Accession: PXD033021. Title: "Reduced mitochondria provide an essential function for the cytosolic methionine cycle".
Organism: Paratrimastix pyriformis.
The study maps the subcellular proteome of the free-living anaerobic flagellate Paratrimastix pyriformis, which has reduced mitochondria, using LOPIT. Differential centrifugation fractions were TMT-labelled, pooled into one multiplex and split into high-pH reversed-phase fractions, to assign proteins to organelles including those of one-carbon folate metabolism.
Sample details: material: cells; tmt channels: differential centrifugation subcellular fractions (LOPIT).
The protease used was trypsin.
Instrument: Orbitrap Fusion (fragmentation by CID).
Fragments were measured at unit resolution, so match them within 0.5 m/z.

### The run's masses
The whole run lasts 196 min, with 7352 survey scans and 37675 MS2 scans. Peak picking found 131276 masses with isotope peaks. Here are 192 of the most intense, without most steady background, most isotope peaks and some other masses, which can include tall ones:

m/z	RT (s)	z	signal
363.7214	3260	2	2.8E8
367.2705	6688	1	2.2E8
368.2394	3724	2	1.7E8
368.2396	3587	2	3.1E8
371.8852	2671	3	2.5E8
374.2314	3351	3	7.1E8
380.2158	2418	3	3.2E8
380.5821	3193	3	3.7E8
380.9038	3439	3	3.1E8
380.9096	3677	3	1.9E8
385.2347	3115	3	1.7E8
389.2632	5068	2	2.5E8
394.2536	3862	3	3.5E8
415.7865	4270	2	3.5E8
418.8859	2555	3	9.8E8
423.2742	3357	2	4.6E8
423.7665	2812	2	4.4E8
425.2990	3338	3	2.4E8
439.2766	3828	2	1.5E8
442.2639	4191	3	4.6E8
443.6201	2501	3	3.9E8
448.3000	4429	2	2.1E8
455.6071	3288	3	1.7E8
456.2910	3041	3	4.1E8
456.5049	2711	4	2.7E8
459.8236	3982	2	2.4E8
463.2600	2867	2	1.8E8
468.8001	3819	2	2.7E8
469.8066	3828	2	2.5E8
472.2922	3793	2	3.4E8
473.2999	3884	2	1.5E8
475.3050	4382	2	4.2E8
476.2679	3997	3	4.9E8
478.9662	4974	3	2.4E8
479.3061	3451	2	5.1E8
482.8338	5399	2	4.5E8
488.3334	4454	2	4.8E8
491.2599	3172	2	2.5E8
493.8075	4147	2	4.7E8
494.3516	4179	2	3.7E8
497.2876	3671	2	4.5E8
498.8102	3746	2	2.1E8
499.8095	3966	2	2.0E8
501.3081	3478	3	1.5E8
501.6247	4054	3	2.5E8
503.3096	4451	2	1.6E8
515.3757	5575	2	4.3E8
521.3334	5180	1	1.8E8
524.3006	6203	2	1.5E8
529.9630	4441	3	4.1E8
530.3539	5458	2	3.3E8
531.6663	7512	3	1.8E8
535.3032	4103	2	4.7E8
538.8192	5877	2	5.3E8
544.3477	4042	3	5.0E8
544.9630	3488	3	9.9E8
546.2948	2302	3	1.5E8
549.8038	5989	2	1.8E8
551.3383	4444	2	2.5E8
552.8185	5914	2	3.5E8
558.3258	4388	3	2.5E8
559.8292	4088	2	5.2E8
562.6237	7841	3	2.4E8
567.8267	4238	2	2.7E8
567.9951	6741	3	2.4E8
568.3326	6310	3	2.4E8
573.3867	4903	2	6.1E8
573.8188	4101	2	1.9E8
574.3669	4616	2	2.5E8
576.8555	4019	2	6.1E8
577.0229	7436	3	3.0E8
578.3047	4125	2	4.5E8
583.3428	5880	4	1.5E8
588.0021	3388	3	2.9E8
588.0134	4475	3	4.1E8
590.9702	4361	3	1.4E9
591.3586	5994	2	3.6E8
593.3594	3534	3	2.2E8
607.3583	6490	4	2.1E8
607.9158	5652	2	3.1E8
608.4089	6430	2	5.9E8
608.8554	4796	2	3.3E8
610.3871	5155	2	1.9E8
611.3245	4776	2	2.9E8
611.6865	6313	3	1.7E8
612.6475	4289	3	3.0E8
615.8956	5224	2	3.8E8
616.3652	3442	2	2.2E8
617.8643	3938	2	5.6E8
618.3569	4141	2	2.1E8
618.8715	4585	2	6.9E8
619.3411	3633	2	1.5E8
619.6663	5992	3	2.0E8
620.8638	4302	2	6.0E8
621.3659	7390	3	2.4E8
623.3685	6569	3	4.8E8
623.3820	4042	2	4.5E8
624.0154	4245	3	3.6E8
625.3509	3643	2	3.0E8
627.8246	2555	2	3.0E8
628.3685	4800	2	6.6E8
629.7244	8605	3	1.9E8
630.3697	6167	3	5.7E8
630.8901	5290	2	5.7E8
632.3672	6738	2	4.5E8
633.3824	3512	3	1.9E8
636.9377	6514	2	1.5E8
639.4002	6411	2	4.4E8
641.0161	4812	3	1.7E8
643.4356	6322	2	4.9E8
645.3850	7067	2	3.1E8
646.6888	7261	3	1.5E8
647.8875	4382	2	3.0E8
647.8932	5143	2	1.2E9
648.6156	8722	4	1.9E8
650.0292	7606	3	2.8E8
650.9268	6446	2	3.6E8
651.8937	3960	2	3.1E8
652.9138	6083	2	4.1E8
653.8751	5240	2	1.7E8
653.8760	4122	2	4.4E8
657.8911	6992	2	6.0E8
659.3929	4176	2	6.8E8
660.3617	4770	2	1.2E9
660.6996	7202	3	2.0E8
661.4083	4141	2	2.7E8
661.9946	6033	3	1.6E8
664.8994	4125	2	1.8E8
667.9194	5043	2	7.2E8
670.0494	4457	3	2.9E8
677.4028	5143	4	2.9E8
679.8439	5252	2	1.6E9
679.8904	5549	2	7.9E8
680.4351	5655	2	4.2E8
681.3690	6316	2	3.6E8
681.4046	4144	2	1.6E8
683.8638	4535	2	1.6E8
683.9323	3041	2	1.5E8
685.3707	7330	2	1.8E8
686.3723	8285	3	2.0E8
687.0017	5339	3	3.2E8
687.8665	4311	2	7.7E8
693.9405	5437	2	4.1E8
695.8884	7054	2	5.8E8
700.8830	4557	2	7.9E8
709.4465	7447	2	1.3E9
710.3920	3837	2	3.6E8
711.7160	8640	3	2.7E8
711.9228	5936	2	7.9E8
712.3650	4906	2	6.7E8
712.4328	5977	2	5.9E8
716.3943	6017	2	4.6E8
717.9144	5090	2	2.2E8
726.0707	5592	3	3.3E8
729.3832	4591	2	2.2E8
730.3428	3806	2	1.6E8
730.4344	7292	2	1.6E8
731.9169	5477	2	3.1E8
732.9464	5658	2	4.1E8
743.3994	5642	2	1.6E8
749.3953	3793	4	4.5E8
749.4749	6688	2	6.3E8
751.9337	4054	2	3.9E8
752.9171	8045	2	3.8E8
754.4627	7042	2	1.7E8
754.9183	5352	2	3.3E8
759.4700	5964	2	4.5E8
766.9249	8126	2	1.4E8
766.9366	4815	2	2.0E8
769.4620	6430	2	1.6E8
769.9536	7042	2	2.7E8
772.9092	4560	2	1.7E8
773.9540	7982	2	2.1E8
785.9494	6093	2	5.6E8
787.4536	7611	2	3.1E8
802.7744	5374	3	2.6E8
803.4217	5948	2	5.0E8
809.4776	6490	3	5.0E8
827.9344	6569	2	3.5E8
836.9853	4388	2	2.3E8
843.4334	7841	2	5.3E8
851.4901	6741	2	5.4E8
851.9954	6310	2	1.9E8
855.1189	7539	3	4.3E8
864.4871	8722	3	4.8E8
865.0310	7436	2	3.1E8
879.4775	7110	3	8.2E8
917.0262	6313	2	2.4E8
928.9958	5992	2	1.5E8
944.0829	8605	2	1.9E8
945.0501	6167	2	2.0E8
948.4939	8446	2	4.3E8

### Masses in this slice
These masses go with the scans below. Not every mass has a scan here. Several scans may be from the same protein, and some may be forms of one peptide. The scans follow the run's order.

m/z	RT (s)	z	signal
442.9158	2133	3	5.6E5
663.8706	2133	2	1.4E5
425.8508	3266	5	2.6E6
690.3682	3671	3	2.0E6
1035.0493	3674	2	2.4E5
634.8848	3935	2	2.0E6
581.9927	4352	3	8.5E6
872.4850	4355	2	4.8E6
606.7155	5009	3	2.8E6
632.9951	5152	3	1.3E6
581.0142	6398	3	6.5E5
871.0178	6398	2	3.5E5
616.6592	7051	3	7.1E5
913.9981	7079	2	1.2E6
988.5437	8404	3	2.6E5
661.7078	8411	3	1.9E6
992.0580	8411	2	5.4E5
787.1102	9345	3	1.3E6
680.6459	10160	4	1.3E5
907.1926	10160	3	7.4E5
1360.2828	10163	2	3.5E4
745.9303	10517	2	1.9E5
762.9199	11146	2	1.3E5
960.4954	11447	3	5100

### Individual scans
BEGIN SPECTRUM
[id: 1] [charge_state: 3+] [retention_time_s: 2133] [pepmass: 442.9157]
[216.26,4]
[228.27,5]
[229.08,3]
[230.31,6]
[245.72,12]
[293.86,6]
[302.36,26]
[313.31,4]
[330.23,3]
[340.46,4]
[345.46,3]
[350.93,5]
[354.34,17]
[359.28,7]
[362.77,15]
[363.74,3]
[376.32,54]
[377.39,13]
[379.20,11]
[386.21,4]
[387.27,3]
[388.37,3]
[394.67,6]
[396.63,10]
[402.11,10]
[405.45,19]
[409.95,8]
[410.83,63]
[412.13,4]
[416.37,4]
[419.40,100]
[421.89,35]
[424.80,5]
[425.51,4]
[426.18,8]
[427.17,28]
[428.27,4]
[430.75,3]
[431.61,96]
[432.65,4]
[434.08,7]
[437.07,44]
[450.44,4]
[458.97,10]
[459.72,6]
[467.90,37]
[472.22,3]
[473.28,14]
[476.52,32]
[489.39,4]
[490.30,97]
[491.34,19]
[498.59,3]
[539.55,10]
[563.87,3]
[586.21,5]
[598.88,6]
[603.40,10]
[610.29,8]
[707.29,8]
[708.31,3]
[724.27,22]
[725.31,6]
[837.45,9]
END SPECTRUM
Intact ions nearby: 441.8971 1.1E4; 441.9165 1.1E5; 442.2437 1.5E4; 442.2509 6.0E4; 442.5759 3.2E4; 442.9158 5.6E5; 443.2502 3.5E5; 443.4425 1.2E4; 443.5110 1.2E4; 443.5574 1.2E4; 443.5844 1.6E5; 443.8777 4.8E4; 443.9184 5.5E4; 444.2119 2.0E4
Fragment ions: 376.32 is y1 +K[TMT6plex]; 490.30 is y2 +N; 245.72 is y2++; 603.40 is y3 +L; 302.36 is y3++; 458.97 is y6++ +QAN; 610.29 is b6; 724.27 is b7 +N; 362.77 is b7++; 837.45 is b8 +L; 419.40 is b8++; 476.52 is b9++ +N; 473.28 is y2-NH3; 437.07 is p-H2O+++; 377.39 is y1 isotope; 491.34 is y2 isotope; 725.31 is b7 isotope
ID: SSHVQANLNK[TMT6plex] (prob. 0.99)

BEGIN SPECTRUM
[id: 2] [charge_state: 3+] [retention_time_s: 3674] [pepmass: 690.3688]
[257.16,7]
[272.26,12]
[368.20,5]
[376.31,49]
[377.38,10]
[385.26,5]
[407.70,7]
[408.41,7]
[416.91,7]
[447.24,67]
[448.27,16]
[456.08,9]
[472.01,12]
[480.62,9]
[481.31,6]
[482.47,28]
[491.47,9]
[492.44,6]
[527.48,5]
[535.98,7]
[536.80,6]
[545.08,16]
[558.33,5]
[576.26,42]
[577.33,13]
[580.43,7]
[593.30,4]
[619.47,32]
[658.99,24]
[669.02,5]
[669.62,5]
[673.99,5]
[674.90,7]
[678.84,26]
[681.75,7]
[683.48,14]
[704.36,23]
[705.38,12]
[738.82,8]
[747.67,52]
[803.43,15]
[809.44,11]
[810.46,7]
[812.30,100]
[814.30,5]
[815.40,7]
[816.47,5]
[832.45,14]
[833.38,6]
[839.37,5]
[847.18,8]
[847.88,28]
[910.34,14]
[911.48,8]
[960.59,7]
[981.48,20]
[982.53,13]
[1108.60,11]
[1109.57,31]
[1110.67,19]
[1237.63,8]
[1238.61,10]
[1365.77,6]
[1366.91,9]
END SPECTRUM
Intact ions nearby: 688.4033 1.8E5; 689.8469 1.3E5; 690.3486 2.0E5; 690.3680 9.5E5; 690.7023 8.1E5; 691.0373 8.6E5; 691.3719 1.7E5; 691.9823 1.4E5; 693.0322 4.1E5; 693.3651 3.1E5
Fragment ions: 376.31 is y1 +K[TMT6plex]; 447.24 is y2 +A; 576.26 is y3 +E; 704.36 is y4 +Q; 832.45 is y5 +Q; 416.91 is y5++; 960.59 is y6 +Q; 545.08 is y7++ +Q; 580.43 is y8++ +A; 738.82 is y11++ +SET; 593.30 is b3 +[TMT6plex]-YVT; 809.44 is b5 +SE; 910.34 is b6 +T; 981.48 is b7 +A; 491.47 is b7++; 1109.57 is b8 +Q; 1237.63 is b9 +Q; 619.47 is b9++; 1365.77 is b10 +Q; 683.48 is b10++; 747.67 is b11++ +Q; 812.30 is b12++ +E; 847.88 is b13++ +A; 558.33 is y3-H2O; 815.40 is y5-NH3; 482.47 is b7-H2O++; 377.38 is y1 isotope; 448.27 is y2 isotope; 577.33 is y3 isotope; 705.38 is y4 isotope; 810.46 is b5 isotope; 816.47 is y5-NH3 isotope; 833.38 is y5 isotope; 911.48 is b6 isotope; 982.53 is b7 isotope; 1110.67 is b8 isotope
ID: [TMT6plex]-YVTSETAQQQQEAK[TMT6plex] (prob. 0.99)

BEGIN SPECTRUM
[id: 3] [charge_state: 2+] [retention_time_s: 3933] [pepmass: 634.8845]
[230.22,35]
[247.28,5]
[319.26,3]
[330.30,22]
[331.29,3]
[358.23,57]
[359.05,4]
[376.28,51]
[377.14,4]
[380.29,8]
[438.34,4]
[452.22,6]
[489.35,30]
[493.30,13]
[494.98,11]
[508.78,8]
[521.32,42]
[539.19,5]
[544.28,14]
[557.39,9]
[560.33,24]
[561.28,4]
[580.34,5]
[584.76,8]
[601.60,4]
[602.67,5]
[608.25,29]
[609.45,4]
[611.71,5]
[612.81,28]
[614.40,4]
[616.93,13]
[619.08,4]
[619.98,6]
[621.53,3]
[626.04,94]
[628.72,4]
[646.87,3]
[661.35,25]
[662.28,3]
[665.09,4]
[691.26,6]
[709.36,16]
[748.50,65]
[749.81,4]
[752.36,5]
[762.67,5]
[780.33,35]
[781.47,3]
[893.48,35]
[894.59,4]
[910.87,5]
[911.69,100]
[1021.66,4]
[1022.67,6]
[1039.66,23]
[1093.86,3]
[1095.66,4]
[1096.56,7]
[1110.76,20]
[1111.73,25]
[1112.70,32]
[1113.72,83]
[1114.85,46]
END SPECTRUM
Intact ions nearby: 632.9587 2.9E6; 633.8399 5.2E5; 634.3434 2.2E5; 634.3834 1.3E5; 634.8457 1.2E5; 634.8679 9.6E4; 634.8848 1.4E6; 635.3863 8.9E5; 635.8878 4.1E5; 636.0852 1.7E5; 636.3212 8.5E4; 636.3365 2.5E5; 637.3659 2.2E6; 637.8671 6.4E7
Fragment ions: 376.28 is y1 +K[TMT6plex]; 489.35 is y2 +L; 560.33 is y3 +A; 661.35 is y4 +T; 748.50 is y5 +S; 911.69 is y6 +Y; 358.23 is b1 +[TMT6plex]-Q; 521.32 is b2 +Y; 608.25 is b3 +S; 709.36 is b4 +T; 780.33 is b5 +A; 893.48 is b6 +L; 691.26 is b4-H2O; 330.30 is a1; 493.30 is a2; 580.34 is a3; 752.36 is a5; 626.04 is p-H2O++; 359.05 is b1 isotope; 377.14 is y1 isotope; 561.28 is y3 isotope; 662.28 is y4 isotope; 781.47 is b5 isotope
ID: [TMT6plex]-QYSTALK[TMT6plex] (prob. 0.99)

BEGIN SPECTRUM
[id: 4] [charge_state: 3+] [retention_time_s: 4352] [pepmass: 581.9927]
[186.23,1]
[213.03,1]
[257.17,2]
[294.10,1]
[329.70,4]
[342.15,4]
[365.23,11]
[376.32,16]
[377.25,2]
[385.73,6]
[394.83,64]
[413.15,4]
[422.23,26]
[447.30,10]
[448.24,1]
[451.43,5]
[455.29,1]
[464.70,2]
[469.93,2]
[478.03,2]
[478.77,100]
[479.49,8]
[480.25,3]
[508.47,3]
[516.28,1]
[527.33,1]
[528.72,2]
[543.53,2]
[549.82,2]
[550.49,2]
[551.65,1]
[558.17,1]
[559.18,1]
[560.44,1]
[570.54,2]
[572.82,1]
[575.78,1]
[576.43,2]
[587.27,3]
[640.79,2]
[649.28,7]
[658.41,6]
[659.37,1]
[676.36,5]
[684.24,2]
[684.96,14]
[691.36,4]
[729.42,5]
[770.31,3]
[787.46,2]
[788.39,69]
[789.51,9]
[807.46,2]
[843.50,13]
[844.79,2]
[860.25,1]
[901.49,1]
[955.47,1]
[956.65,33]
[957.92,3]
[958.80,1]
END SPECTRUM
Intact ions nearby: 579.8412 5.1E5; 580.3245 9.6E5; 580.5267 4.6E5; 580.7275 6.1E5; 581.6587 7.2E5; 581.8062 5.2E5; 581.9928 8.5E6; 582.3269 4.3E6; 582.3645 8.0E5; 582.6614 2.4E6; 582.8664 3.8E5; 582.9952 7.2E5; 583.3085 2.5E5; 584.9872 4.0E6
Fragment ions: 376.32 is y1 +K[TMT6plex]; 447.30 is y2 +A; 576.43 is y3 +E; 691.36 is y4 +D; 788.39 is y5 +P; 394.83 is y5++; 901.49 is y6 +L; 451.43 is y6++; 508.47 is y7++ +N; 587.27 is b4; 658.41 is b5 +A; 729.42 is b6 +A; 365.23 is b6++; 843.50 is b7 +N; 422.23 is b7++; 956.65 is b8 +L; 478.77 is b8++; 649.28 is b11++ +PDE; 684.96 is b12++ +A; 469.93 is b8-H2O++; 377.25 is y1 isotope; 448.24 is y2 isotope; 659.37 is b5 isotope; 789.51 is y5 isotope
ID: [TMT6plex]-TNAAAANLPDEAK[TMT6plex] (prob. 0.99)

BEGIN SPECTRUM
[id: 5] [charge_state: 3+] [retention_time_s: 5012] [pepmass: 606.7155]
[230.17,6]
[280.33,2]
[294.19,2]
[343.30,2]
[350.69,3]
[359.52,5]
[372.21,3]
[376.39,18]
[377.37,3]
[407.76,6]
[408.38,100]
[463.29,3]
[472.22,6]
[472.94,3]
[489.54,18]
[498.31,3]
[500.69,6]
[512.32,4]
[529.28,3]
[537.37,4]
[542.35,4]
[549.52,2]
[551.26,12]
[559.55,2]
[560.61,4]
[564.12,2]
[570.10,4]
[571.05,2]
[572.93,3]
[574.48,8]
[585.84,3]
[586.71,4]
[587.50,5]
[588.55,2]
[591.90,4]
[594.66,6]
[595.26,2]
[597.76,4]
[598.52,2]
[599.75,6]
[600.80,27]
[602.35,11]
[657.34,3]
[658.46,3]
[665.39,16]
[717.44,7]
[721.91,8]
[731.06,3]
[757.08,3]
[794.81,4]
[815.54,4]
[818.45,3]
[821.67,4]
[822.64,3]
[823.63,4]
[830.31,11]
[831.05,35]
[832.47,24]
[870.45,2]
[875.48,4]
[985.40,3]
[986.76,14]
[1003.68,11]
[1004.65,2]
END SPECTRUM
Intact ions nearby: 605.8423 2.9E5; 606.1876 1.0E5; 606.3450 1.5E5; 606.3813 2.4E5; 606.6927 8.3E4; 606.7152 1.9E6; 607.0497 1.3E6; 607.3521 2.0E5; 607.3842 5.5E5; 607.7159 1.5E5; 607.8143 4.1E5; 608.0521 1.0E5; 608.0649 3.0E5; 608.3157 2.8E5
Fragment ions: 376.39 is y1 +K[TMT6plex]; 489.54 is y2 +L; 602.35 is y3 +I; 717.44 is y4 +D; 818.45 is y5 +T; 875.48 is y6 +G; 1003.68 is y7 +Q; 587.50 is b1 +[TMT6plex]-K[TMT6plex]; 815.54 is b3 +LD; 408.38 is b3++; 665.39 is b8++; 721.91 is b9++ +L; 986.76 is y7-NH3; 551.26 is b6++ or y8-H2O++; 600.80 is p-H2O+++; 377.37 is y1 isotope; 588.55 is b1 isotope; 1004.65 is y7 isotope
ID: [TMT6plex]-K[TMT6plex]LDQGTDILK[TMT6plex] (prob. 0.99)

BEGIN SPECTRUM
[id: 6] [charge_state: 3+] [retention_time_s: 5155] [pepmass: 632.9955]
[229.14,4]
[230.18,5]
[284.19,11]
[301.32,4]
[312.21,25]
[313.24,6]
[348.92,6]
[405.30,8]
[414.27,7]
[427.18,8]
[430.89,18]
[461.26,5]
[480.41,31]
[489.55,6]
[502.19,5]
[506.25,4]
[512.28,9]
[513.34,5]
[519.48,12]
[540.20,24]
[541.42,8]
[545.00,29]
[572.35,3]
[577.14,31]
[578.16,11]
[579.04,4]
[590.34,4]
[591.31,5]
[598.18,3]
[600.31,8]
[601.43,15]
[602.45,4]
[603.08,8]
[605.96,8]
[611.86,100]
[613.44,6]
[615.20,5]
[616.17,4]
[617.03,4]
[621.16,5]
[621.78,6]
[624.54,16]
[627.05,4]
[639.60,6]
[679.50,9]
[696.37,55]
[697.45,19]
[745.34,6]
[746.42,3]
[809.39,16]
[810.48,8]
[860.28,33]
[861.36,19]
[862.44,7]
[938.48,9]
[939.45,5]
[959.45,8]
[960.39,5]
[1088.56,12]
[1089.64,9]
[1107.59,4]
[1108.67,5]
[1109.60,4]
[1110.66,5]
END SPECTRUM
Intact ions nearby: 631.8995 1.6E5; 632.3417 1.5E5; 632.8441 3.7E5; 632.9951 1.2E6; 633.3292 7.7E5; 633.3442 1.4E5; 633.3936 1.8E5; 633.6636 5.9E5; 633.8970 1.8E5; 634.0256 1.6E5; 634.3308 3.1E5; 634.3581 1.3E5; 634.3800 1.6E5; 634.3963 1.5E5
Fragment ions: 312.21 is y2 +HR; 427.18 is y3 +D; 540.20 is y4 +I; 696.37 is y6 +GV; 809.39 is y7 +L; 405.30 is y7++; 938.48 is y8 +E; 519.48 is y9++ +V; 611.86 is y11++ +AD; 506.25 is b2 +[TMT6plex]-M[Oxidation]E; 745.34 is b5 +APA; 860.28 is b6 +D; 430.89 is b6++; 959.45 is b7 +V; 480.41 is b7++; 1088.56 is b8 +E; 545.00 is b8++; 601.43 is b9++ +L; 679.50 is b11++ +GV; 577.14 is b3 or y10++; 697.45 is y6 isotope; 746.42 is b5 isotope; 810.48 is y7 isotope; 861.36 is b6 isotope; 939.45 is y8 isotope; 960.39 is b7 isotope; 1089.64 is b8 isotope
ID: [TMT6plex]-M[Oxidation]EAPADVELGVIDHR (prob. 0.99)

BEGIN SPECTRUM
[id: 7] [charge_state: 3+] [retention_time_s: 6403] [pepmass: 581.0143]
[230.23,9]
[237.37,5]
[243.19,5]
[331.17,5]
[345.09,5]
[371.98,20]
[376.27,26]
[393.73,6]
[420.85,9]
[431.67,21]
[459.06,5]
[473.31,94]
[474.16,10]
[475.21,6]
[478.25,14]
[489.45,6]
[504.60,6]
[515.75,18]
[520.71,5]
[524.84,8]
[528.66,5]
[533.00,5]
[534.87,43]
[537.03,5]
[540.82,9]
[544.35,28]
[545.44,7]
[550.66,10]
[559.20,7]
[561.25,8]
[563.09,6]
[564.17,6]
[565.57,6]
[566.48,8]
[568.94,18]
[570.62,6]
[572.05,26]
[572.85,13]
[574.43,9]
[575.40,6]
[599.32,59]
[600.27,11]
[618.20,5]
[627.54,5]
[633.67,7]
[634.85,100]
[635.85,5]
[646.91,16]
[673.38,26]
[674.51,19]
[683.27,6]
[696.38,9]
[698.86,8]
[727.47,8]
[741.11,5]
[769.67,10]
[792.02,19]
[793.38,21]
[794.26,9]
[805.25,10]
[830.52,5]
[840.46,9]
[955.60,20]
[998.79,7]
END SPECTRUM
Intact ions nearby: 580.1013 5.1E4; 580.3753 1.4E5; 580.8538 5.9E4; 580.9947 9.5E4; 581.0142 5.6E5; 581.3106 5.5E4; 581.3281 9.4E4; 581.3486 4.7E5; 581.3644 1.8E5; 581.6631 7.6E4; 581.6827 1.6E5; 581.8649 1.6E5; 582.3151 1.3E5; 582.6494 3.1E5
Fragment ions: 376.27 is y1 +K[TMT6plex]; 473.31 is y2 +P; 544.35 is y3 +A; 673.38 is y4 +E; 393.73 is y5++ +I; 727.47 is b6; 840.46 is b7 +L; 420.85 is b7++; 955.60 is b8 +D; 478.25 is b8++; 534.87 is b9++ +I; 599.32 is b10++ +E; 634.85 is b11++ +A; 683.27 is b12++ +P; 474.16 is y2 isotope; 545.44 is y3 isotope
ID: [TMT6plex]-AVGNVGLDIEAPK[TMT6plex] (prob. 0.99)

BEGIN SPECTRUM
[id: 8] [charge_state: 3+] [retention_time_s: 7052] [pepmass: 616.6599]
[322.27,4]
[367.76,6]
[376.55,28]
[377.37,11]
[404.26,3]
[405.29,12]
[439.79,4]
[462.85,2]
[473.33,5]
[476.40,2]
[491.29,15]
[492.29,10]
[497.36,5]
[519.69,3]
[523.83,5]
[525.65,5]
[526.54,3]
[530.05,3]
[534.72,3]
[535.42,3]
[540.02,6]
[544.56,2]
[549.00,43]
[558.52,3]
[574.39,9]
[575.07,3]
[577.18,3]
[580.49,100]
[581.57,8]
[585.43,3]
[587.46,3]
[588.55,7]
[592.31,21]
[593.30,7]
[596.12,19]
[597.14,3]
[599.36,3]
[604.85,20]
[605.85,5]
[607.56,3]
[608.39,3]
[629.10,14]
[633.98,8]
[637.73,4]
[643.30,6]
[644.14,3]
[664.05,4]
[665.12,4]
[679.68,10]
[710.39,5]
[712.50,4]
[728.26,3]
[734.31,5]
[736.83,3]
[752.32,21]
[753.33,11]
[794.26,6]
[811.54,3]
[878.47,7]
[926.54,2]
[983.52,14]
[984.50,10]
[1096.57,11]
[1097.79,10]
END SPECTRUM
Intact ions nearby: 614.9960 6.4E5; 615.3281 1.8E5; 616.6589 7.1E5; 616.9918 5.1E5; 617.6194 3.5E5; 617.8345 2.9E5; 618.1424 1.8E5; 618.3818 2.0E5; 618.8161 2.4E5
Fragment ions: 491.29 is y2 +DK[TMT6plex]; 592.31 is y3 +T; 752.32 is y4 +C[Carbamidomethyl]; 476.40 is b2 +[TMT6plex]-FV; 811.54 is b5 +TSF; 926.54 is b6 +D; 983.52 is b7 +G; 1096.57 is b8 +I; 549.00 is b8++; 629.10 is b9++ +C[Carbamidomethyl]; 679.68 is b10++ +T; 473.33 is y2-H2O; 574.39 is y3-H2O; 593.30 is y3 isotope; 753.33 is y4 isotope; 984.50 is b7 isotope
ID: [TMT6plex]-FVTSFDGIC[Carbamidomethyl]TDK[TMT6plex] (prob. 0.99)

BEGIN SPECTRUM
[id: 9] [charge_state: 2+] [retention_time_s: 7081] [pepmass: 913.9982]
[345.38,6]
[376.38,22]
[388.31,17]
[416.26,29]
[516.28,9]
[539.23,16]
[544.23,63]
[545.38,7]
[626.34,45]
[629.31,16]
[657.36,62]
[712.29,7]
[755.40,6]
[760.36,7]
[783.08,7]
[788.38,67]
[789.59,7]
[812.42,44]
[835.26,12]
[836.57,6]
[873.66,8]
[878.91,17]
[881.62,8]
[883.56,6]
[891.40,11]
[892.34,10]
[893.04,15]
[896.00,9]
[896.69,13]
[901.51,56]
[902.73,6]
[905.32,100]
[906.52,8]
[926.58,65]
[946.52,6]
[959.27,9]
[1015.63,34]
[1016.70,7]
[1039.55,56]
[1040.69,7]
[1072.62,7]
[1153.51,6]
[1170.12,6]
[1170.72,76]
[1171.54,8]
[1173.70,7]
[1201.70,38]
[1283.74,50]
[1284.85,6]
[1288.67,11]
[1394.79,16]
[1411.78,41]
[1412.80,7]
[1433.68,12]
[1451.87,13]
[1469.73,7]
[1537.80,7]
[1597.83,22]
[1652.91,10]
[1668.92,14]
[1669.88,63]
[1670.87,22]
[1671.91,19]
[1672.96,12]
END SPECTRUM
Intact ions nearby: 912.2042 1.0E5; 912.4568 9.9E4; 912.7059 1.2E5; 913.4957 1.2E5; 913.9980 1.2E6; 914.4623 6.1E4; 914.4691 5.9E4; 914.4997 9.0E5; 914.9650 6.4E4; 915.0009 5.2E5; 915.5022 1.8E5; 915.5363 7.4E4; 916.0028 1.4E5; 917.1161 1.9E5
Fragment ions: none made
ID: no reliable match

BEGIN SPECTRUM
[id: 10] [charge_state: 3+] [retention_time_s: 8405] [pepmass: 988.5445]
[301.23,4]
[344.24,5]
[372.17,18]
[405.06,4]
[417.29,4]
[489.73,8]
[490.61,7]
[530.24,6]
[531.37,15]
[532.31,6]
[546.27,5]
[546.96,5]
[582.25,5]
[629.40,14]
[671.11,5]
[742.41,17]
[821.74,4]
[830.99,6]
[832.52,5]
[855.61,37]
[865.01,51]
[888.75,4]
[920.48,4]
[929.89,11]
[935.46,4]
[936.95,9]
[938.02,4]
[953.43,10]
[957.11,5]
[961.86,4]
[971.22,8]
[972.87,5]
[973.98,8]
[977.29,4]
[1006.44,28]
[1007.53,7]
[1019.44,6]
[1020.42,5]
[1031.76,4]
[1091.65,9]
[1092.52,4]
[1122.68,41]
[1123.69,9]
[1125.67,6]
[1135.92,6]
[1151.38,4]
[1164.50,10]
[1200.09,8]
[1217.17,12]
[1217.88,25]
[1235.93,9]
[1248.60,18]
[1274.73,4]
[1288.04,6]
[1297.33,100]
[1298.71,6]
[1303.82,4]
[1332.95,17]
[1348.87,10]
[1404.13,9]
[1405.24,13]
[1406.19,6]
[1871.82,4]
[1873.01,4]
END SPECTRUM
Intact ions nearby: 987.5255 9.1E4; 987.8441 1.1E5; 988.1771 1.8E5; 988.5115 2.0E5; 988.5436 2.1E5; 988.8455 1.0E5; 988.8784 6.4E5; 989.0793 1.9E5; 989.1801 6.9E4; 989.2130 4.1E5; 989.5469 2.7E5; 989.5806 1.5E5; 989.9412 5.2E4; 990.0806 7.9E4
Fragment ions: 531.37 is y5; 1019.44 is y9; 671.11 is y19+++; 1135.92 is y22++ +GSD; 1164.50 is y23++ +G; 1248.60 is y25++ +PA; 832.52 is y25+++; 865.01 is y26+++ +P; 888.75 is y27+++ +A; 301.23 is b1 +[TMT6plex]-A; 372.17 is b2 +A; 953.43 is b9; 1125.67 is b11 +AT; 972.87 is b19++; 1217.17 is b23++; 629.40 is y6-NH3; 935.46 is b9-H2O; 1006.44 is b10-H2O or y19++; 532.31 is y5 isotope
ID: [TMT6plex]-AAPPAGGSDATPGLLVALRPFEDVAVSR (prob. 0.90)

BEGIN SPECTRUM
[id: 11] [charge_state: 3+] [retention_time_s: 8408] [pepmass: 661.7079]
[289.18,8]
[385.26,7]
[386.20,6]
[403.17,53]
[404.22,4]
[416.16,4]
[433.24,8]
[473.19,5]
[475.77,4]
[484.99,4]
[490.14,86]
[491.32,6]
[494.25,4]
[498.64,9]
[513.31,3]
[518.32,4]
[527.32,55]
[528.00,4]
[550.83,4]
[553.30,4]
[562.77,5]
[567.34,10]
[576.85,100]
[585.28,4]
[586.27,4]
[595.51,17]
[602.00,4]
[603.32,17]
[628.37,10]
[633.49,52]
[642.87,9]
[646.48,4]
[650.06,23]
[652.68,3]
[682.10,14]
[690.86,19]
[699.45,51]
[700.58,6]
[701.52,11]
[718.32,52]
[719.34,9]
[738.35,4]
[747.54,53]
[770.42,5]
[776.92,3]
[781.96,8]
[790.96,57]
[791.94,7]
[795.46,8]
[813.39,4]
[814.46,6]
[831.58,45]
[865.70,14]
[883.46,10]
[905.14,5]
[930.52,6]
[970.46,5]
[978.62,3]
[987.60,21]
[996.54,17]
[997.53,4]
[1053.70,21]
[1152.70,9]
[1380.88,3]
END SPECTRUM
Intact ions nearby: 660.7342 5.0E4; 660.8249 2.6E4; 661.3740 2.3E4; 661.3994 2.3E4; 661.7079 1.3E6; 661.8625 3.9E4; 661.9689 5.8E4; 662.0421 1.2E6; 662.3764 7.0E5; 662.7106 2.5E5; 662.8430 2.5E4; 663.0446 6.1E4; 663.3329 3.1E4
Fragment ions: 289.18 is y2 +NR; 403.17 is y3 +N; 490.14 is y4 +S; 603.32 is y5 +L; 718.32 is y6 +D; 831.58 is y7 +L; 416.16 is y7++; 930.52 is y8 +V; 987.60 is y9 +G; 494.25 is y9++; 550.83 is y10++ +I; 642.87 is y12++ +PS; 513.31 is b3 +[TMT6plex]-GLL; 628.37 is b4 +D; 699.45 is b5 +A; 883.46 is b7 +PS; 996.54 is b8 +I; 498.64 is b8++; 1053.70 is b9 +G; 527.32 is b9++; 1152.70 is b10 +V; 576.85 is b10++; 633.49 is b11++ +L; 1380.88 is b12 +D; 690.86 is b12++; 747.54 is b13++ +L; 790.96 is b14++ +S; 905.14 is b16++ +NN; 385.26 is y3-H2O; 473.19 is y4-NH3; 813.39 is y7-H2O; 814.46 is y7-NH3; 970.46 is y9-NH3; 978.62 is b8-H2O; 518.32 is b9-H2O++; 682.10 is b12-H2O++; 781.96 is b14-H2O++; 404.22 is y3 isotope; 491.32 is y4 isotope; 700.58 is b5 isotope; 719.34 is y6 isotope; 997.53 is b8 isotope
ID: [TMT6plex]-GLLDAPSIGVLDLSNNR (prob. 0.99)

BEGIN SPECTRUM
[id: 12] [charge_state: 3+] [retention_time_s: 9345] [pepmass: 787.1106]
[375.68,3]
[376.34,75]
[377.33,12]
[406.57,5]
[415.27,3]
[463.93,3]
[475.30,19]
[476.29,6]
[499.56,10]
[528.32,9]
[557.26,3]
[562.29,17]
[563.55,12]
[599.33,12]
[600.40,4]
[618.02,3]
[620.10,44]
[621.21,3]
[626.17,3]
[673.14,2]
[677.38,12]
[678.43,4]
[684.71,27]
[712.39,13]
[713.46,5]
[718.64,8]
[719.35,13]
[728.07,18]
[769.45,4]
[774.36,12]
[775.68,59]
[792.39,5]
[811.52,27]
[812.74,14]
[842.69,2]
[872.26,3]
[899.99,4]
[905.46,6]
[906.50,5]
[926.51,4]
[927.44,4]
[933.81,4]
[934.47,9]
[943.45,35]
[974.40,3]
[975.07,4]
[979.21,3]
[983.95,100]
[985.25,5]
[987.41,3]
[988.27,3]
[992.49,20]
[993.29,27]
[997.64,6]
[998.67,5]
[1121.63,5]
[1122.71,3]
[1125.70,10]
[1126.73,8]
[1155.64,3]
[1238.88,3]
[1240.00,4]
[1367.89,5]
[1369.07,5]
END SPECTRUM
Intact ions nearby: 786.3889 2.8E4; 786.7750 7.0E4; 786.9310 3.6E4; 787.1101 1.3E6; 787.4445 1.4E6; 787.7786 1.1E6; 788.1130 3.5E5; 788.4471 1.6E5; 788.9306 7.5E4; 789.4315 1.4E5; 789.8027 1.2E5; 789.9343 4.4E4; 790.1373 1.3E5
Fragment ions: 376.34 is y1 +K[TMT6plex]; 475.30 is y2 +V; 562.29 is y3 +S; 677.38 is y4 +D; 792.39 is y5 +D; 905.46 is y6 +L; 992.49 is y7 +S; 1121.63 is y8 +E; 618.02 is y9++ +L; 415.27 is b2 +[TMT6plex]-NA; 528.32 is b3 +L; 599.33 is b4 +A; 712.39 is b5 +L; 811.52 is b6 +V; 926.51 is b7 +D; 997.64 is b8 +A; 499.56 is b8++; 1125.70 is b9 +Q; 563.55 is b9++; 620.10 is b10++ +L; 1367.89 is b11 +E; 684.71 is b11++; 728.07 is b12++ +S; 943.45 is b16++; 774.36 is y5-H2O; 775.68 is b13-H2O++; 983.95 is b17-H2O++; 719.35 is b12-H2O++ or b12-NH3++; 934.47 is b16-H2O++ or b16-NH3++; 377.33 is y1 isotope; 476.29 is y2 isotope; 600.40 is b4 isotope; 678.43 is y4 isotope; 713.46 is b5 isotope; 998.67 is b8 isotope; 1122.71 is y8 isotope; 1126.73 is b9 isotope; 1369.07 is b11 isotope
ID: [TMT6plex]-NALALVDAQLESLDDSVK[TMT6plex] (prob. 0.99)

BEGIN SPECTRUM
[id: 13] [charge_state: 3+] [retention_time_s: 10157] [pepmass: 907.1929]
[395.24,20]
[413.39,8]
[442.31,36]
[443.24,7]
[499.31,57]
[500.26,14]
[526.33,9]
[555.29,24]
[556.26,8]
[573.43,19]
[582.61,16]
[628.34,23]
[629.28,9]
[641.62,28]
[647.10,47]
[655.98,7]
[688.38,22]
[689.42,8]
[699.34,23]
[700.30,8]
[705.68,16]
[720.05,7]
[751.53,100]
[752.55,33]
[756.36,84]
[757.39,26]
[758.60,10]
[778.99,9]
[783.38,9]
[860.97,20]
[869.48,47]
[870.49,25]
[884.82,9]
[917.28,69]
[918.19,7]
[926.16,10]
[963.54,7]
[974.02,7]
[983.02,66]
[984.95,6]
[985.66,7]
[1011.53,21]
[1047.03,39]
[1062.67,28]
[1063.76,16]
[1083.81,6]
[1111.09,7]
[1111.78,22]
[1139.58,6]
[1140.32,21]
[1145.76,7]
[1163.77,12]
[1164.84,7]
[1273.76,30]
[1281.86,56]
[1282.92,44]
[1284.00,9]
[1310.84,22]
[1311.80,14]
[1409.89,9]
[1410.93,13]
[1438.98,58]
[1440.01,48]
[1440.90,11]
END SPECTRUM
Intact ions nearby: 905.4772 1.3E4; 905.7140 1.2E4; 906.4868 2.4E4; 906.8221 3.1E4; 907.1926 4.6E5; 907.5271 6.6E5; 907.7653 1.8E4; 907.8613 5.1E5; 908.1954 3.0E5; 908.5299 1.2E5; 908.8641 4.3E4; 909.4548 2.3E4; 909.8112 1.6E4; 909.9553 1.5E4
Fragment ions: 499.31 is y5; 628.34 is y6 +E; 699.34 is y7 +A; 756.36 is y8 +G; 869.48 is y9 +L; 1281.86 is y13; 641.62 is y13++; 1409.89 is y14 +Q; 705.68 is y14++; 778.99 is y15++ +F; 984.95 is y19++; 555.29 is b3 +[TMT6plex]-VLL; 751.53 is b5 +PV; 963.54 is b7 +PD; 1062.67 is b8 +V; 1163.77 is b9 +T; 1310.84 is b10 +F; 655.98 is b10++; 1438.98 is b11 +Q; 720.05 is b11++; 926.16 is b15++; 983.02 is b16++ +L; 1011.53 is b17++ +G; 1047.03 is b18++ +A; 1111.09 is b19++ +E; 1145.76 is b9-H2O; 917.28 is b15-H2O++; 442.31 is y4 or b2; 500.26 is y5 isotope; 556.26 is b3 isotope; 629.28 is y6 isotope; 700.30 is y7 isotope; 752.55 is b5 isotope; 757.39 is y8 isotope; 870.49 is y9 isotope; 1063.76 is b8 isotope; 1164.84 is b9 isotope; 1282.92 is y13 isotope; 1311.80 is b10 isotope; 1440.01 is b11 isotope
ID: [TMT6plex]-VLLPVPDVTFQPTTILGAEGPAVR (prob. 0.99)

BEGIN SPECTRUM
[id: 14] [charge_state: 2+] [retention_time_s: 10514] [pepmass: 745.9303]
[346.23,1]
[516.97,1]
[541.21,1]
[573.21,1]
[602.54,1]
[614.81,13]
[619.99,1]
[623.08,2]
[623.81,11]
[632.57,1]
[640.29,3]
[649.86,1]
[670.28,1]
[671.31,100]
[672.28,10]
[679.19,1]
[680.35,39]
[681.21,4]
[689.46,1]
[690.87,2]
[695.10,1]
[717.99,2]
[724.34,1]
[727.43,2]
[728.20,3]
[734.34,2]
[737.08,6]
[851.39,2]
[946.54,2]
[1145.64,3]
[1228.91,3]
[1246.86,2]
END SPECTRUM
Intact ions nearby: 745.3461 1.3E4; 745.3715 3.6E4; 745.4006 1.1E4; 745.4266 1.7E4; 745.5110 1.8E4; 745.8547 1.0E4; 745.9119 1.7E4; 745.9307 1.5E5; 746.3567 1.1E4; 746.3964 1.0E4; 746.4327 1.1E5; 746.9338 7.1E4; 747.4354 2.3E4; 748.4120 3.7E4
Fragment ions: none made
ID: not identified

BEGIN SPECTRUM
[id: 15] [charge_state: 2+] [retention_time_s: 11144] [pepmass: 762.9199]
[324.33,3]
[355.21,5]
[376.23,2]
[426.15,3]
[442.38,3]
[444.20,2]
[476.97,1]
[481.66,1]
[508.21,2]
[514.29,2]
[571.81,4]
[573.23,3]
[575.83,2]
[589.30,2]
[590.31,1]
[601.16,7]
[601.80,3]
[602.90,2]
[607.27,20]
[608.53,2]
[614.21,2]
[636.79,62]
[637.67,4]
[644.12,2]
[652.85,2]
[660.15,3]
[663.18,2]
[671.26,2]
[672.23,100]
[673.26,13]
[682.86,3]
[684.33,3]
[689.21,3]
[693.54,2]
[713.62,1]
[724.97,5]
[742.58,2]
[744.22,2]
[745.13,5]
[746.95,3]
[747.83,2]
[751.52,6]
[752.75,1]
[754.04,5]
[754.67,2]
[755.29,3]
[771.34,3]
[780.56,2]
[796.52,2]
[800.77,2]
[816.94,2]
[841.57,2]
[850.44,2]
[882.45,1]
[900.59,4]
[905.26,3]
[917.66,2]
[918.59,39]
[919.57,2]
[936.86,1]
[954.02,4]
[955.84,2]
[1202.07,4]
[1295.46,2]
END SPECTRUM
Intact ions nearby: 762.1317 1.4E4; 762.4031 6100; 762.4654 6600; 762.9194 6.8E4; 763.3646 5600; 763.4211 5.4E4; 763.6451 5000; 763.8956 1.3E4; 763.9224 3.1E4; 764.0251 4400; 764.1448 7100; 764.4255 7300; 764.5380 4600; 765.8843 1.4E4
Fragment ions: 324.33 is y3 +AAY; 607.27 is y5 +PW; 442.38 is b2 +[TMT6plex]-LV; 684.33 is b4 +EL; 771.34 is b5 +S; 918.59 is b6 +F; 900.59 is b6-H2O; 754.04 is p-H2O++; 919.57 is b6 isotope
ID: [TMT6plex]-LVELSFPWAAY (prob. 0.99)

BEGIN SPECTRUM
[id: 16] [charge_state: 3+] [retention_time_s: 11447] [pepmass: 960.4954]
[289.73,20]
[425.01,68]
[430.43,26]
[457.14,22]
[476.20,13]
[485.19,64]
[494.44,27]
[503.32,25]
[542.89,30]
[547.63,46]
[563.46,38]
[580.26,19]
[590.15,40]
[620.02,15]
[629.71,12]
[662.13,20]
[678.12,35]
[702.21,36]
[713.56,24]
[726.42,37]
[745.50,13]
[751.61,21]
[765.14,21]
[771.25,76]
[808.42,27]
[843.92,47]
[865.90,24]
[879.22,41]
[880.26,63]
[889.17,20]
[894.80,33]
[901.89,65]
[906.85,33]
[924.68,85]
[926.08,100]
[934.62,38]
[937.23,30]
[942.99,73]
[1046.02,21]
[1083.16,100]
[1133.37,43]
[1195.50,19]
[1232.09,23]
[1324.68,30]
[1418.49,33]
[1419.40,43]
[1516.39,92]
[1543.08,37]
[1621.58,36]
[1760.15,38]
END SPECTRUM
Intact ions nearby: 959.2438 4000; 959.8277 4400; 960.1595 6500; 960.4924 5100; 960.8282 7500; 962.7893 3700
Fragment ions: none made
ID: no reliable match

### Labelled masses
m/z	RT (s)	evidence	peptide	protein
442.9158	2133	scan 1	SSHVQANLNK[TMT6plex]	Vesicle transport v-snare protein (A0ABQ8UFC2)
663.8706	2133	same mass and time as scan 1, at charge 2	SSHVQANLNK[TMT6plex]	Vesicle transport v-snare protein (A0ABQ8UFC2)
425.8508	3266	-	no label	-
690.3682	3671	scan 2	[TMT6plex]-YVTSETAQQQQEAK[TMT6plex]	Pre-mRNA-splicing factor ISY1 (A0ABQ8ULX5)
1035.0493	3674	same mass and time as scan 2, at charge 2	[TMT6plex]-YVTSETAQQQQEAK[TMT6plex]	Pre-mRNA-splicing factor ISY1 (A0ABQ8ULX5)
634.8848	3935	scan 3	[TMT6plex]-QYSTALK[TMT6plex]	CCR4-NOT transcription complex subunit 10 (A0ABQ8UF71)
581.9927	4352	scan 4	[TMT6plex]-TNAAAANLPDEAK[TMT6plex]	Vesicle transport v-snare protein (A0ABQ8UFC2)
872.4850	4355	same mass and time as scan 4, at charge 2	[TMT6plex]-TNAAAANLPDEAK[TMT6plex]	Vesicle transport v-snare protein (A0ABQ8UFC2)
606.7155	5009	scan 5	[TMT6plex]-K[TMT6plex]LDQGTDILK[TMT6plex]	Vesicle transport v-snare protein (A0ABQ8UFC2)
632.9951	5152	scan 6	[TMT6plex]-M[Oxidation]EAPADVELGVIDHR	Vesicle transport v-snare protein (A0ABQ8UFC2)
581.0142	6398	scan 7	[TMT6plex]-AVGNVGLDIEAPK[TMT6plex]	Pre-mRNA-splicing factor ISY1 (A0ABQ8ULX5)
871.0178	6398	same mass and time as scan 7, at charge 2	[TMT6plex]-AVGNVGLDIEAPK[TMT6plex]	Pre-mRNA-splicing factor ISY1 (A0ABQ8ULX5)
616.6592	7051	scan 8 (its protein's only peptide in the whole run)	[TMT6plex]-FVTSFDGIC[Carbamidomethyl]TDK[TMT6plex]	Preimplantation protein 3 (A0ABQ8UBM8) (rests on one peptide)
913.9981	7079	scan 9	no label	-
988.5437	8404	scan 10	[TMT6plex]-AAPPAGGSDATPGLLVALRPFEDVAVSR	Separase (A0ABQ8UWF0)
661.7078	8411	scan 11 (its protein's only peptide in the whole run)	[TMT6plex]-GLLDAPSIGVLDLSNNR	Outer arm dynein light chain 1 (A0ABQ8UEB2) (rests on one peptide)
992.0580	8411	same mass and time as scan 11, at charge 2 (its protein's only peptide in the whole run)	[TMT6plex]-GLLDAPSIGVLDLSNNR	Outer arm dynein light chain 1 (A0ABQ8UEB2) (rests on one peptide)
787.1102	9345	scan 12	[TMT6plex]-NALALVDAQLESLDDSVK[TMT6plex]	CCR4-NOT transcription complex subunit 10 (A0ABQ8UF71)
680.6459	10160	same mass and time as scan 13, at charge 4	[TMT6plex]-VLLPVPDVTFQPTTILGAEGPAVR	CCR4-NOT transcription complex subunit 10 (A0ABQ8UF71)
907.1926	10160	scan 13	[TMT6plex]-VLLPVPDVTFQPTTILGAEGPAVR	CCR4-NOT transcription complex subunit 10 (A0ABQ8UF71)
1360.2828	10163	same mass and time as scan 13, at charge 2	[TMT6plex]-VLLPVPDVTFQPTTILGAEGPAVR	CCR4-NOT transcription complex subunit 10 (A0ABQ8UF71)
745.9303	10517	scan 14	no label	-
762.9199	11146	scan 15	[TMT6plex]-LVELSFPWAAY	Separase (A0ABQ8UWF0)
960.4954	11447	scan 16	no label	-

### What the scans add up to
- Scans 1, 4, 5 and 6: 4 peptides of Vesicle transport v-snare protein (PAPYR_6499, A0ABQ8UFC2). These scans cover residues 86-98, 107-121, 130-139 and 173-182 of its 263 residues.
- Scans 2 and 7: 2 peptides of Pre-mRNA-splicing factor ISY1 (PAPYR_3572, A0ABQ8ULX5). These scans cover residues 188-200 and 286-299 of its 306 residues.
- Scans 3, 12 and 13: 3 peptides of CCR4-NOT transcription complex subunit 10 (PAPYR_8443, A0ABQ8UF71). These scans cover residues 370-376 and 642-683 of its 923 residues.
- Scans 10 and 15: 2 peptides of Separase (PAPYR_1249, A0ABQ8UWF0). These scans cover residues 459-486 and 1242-1252 of its 2077 residues.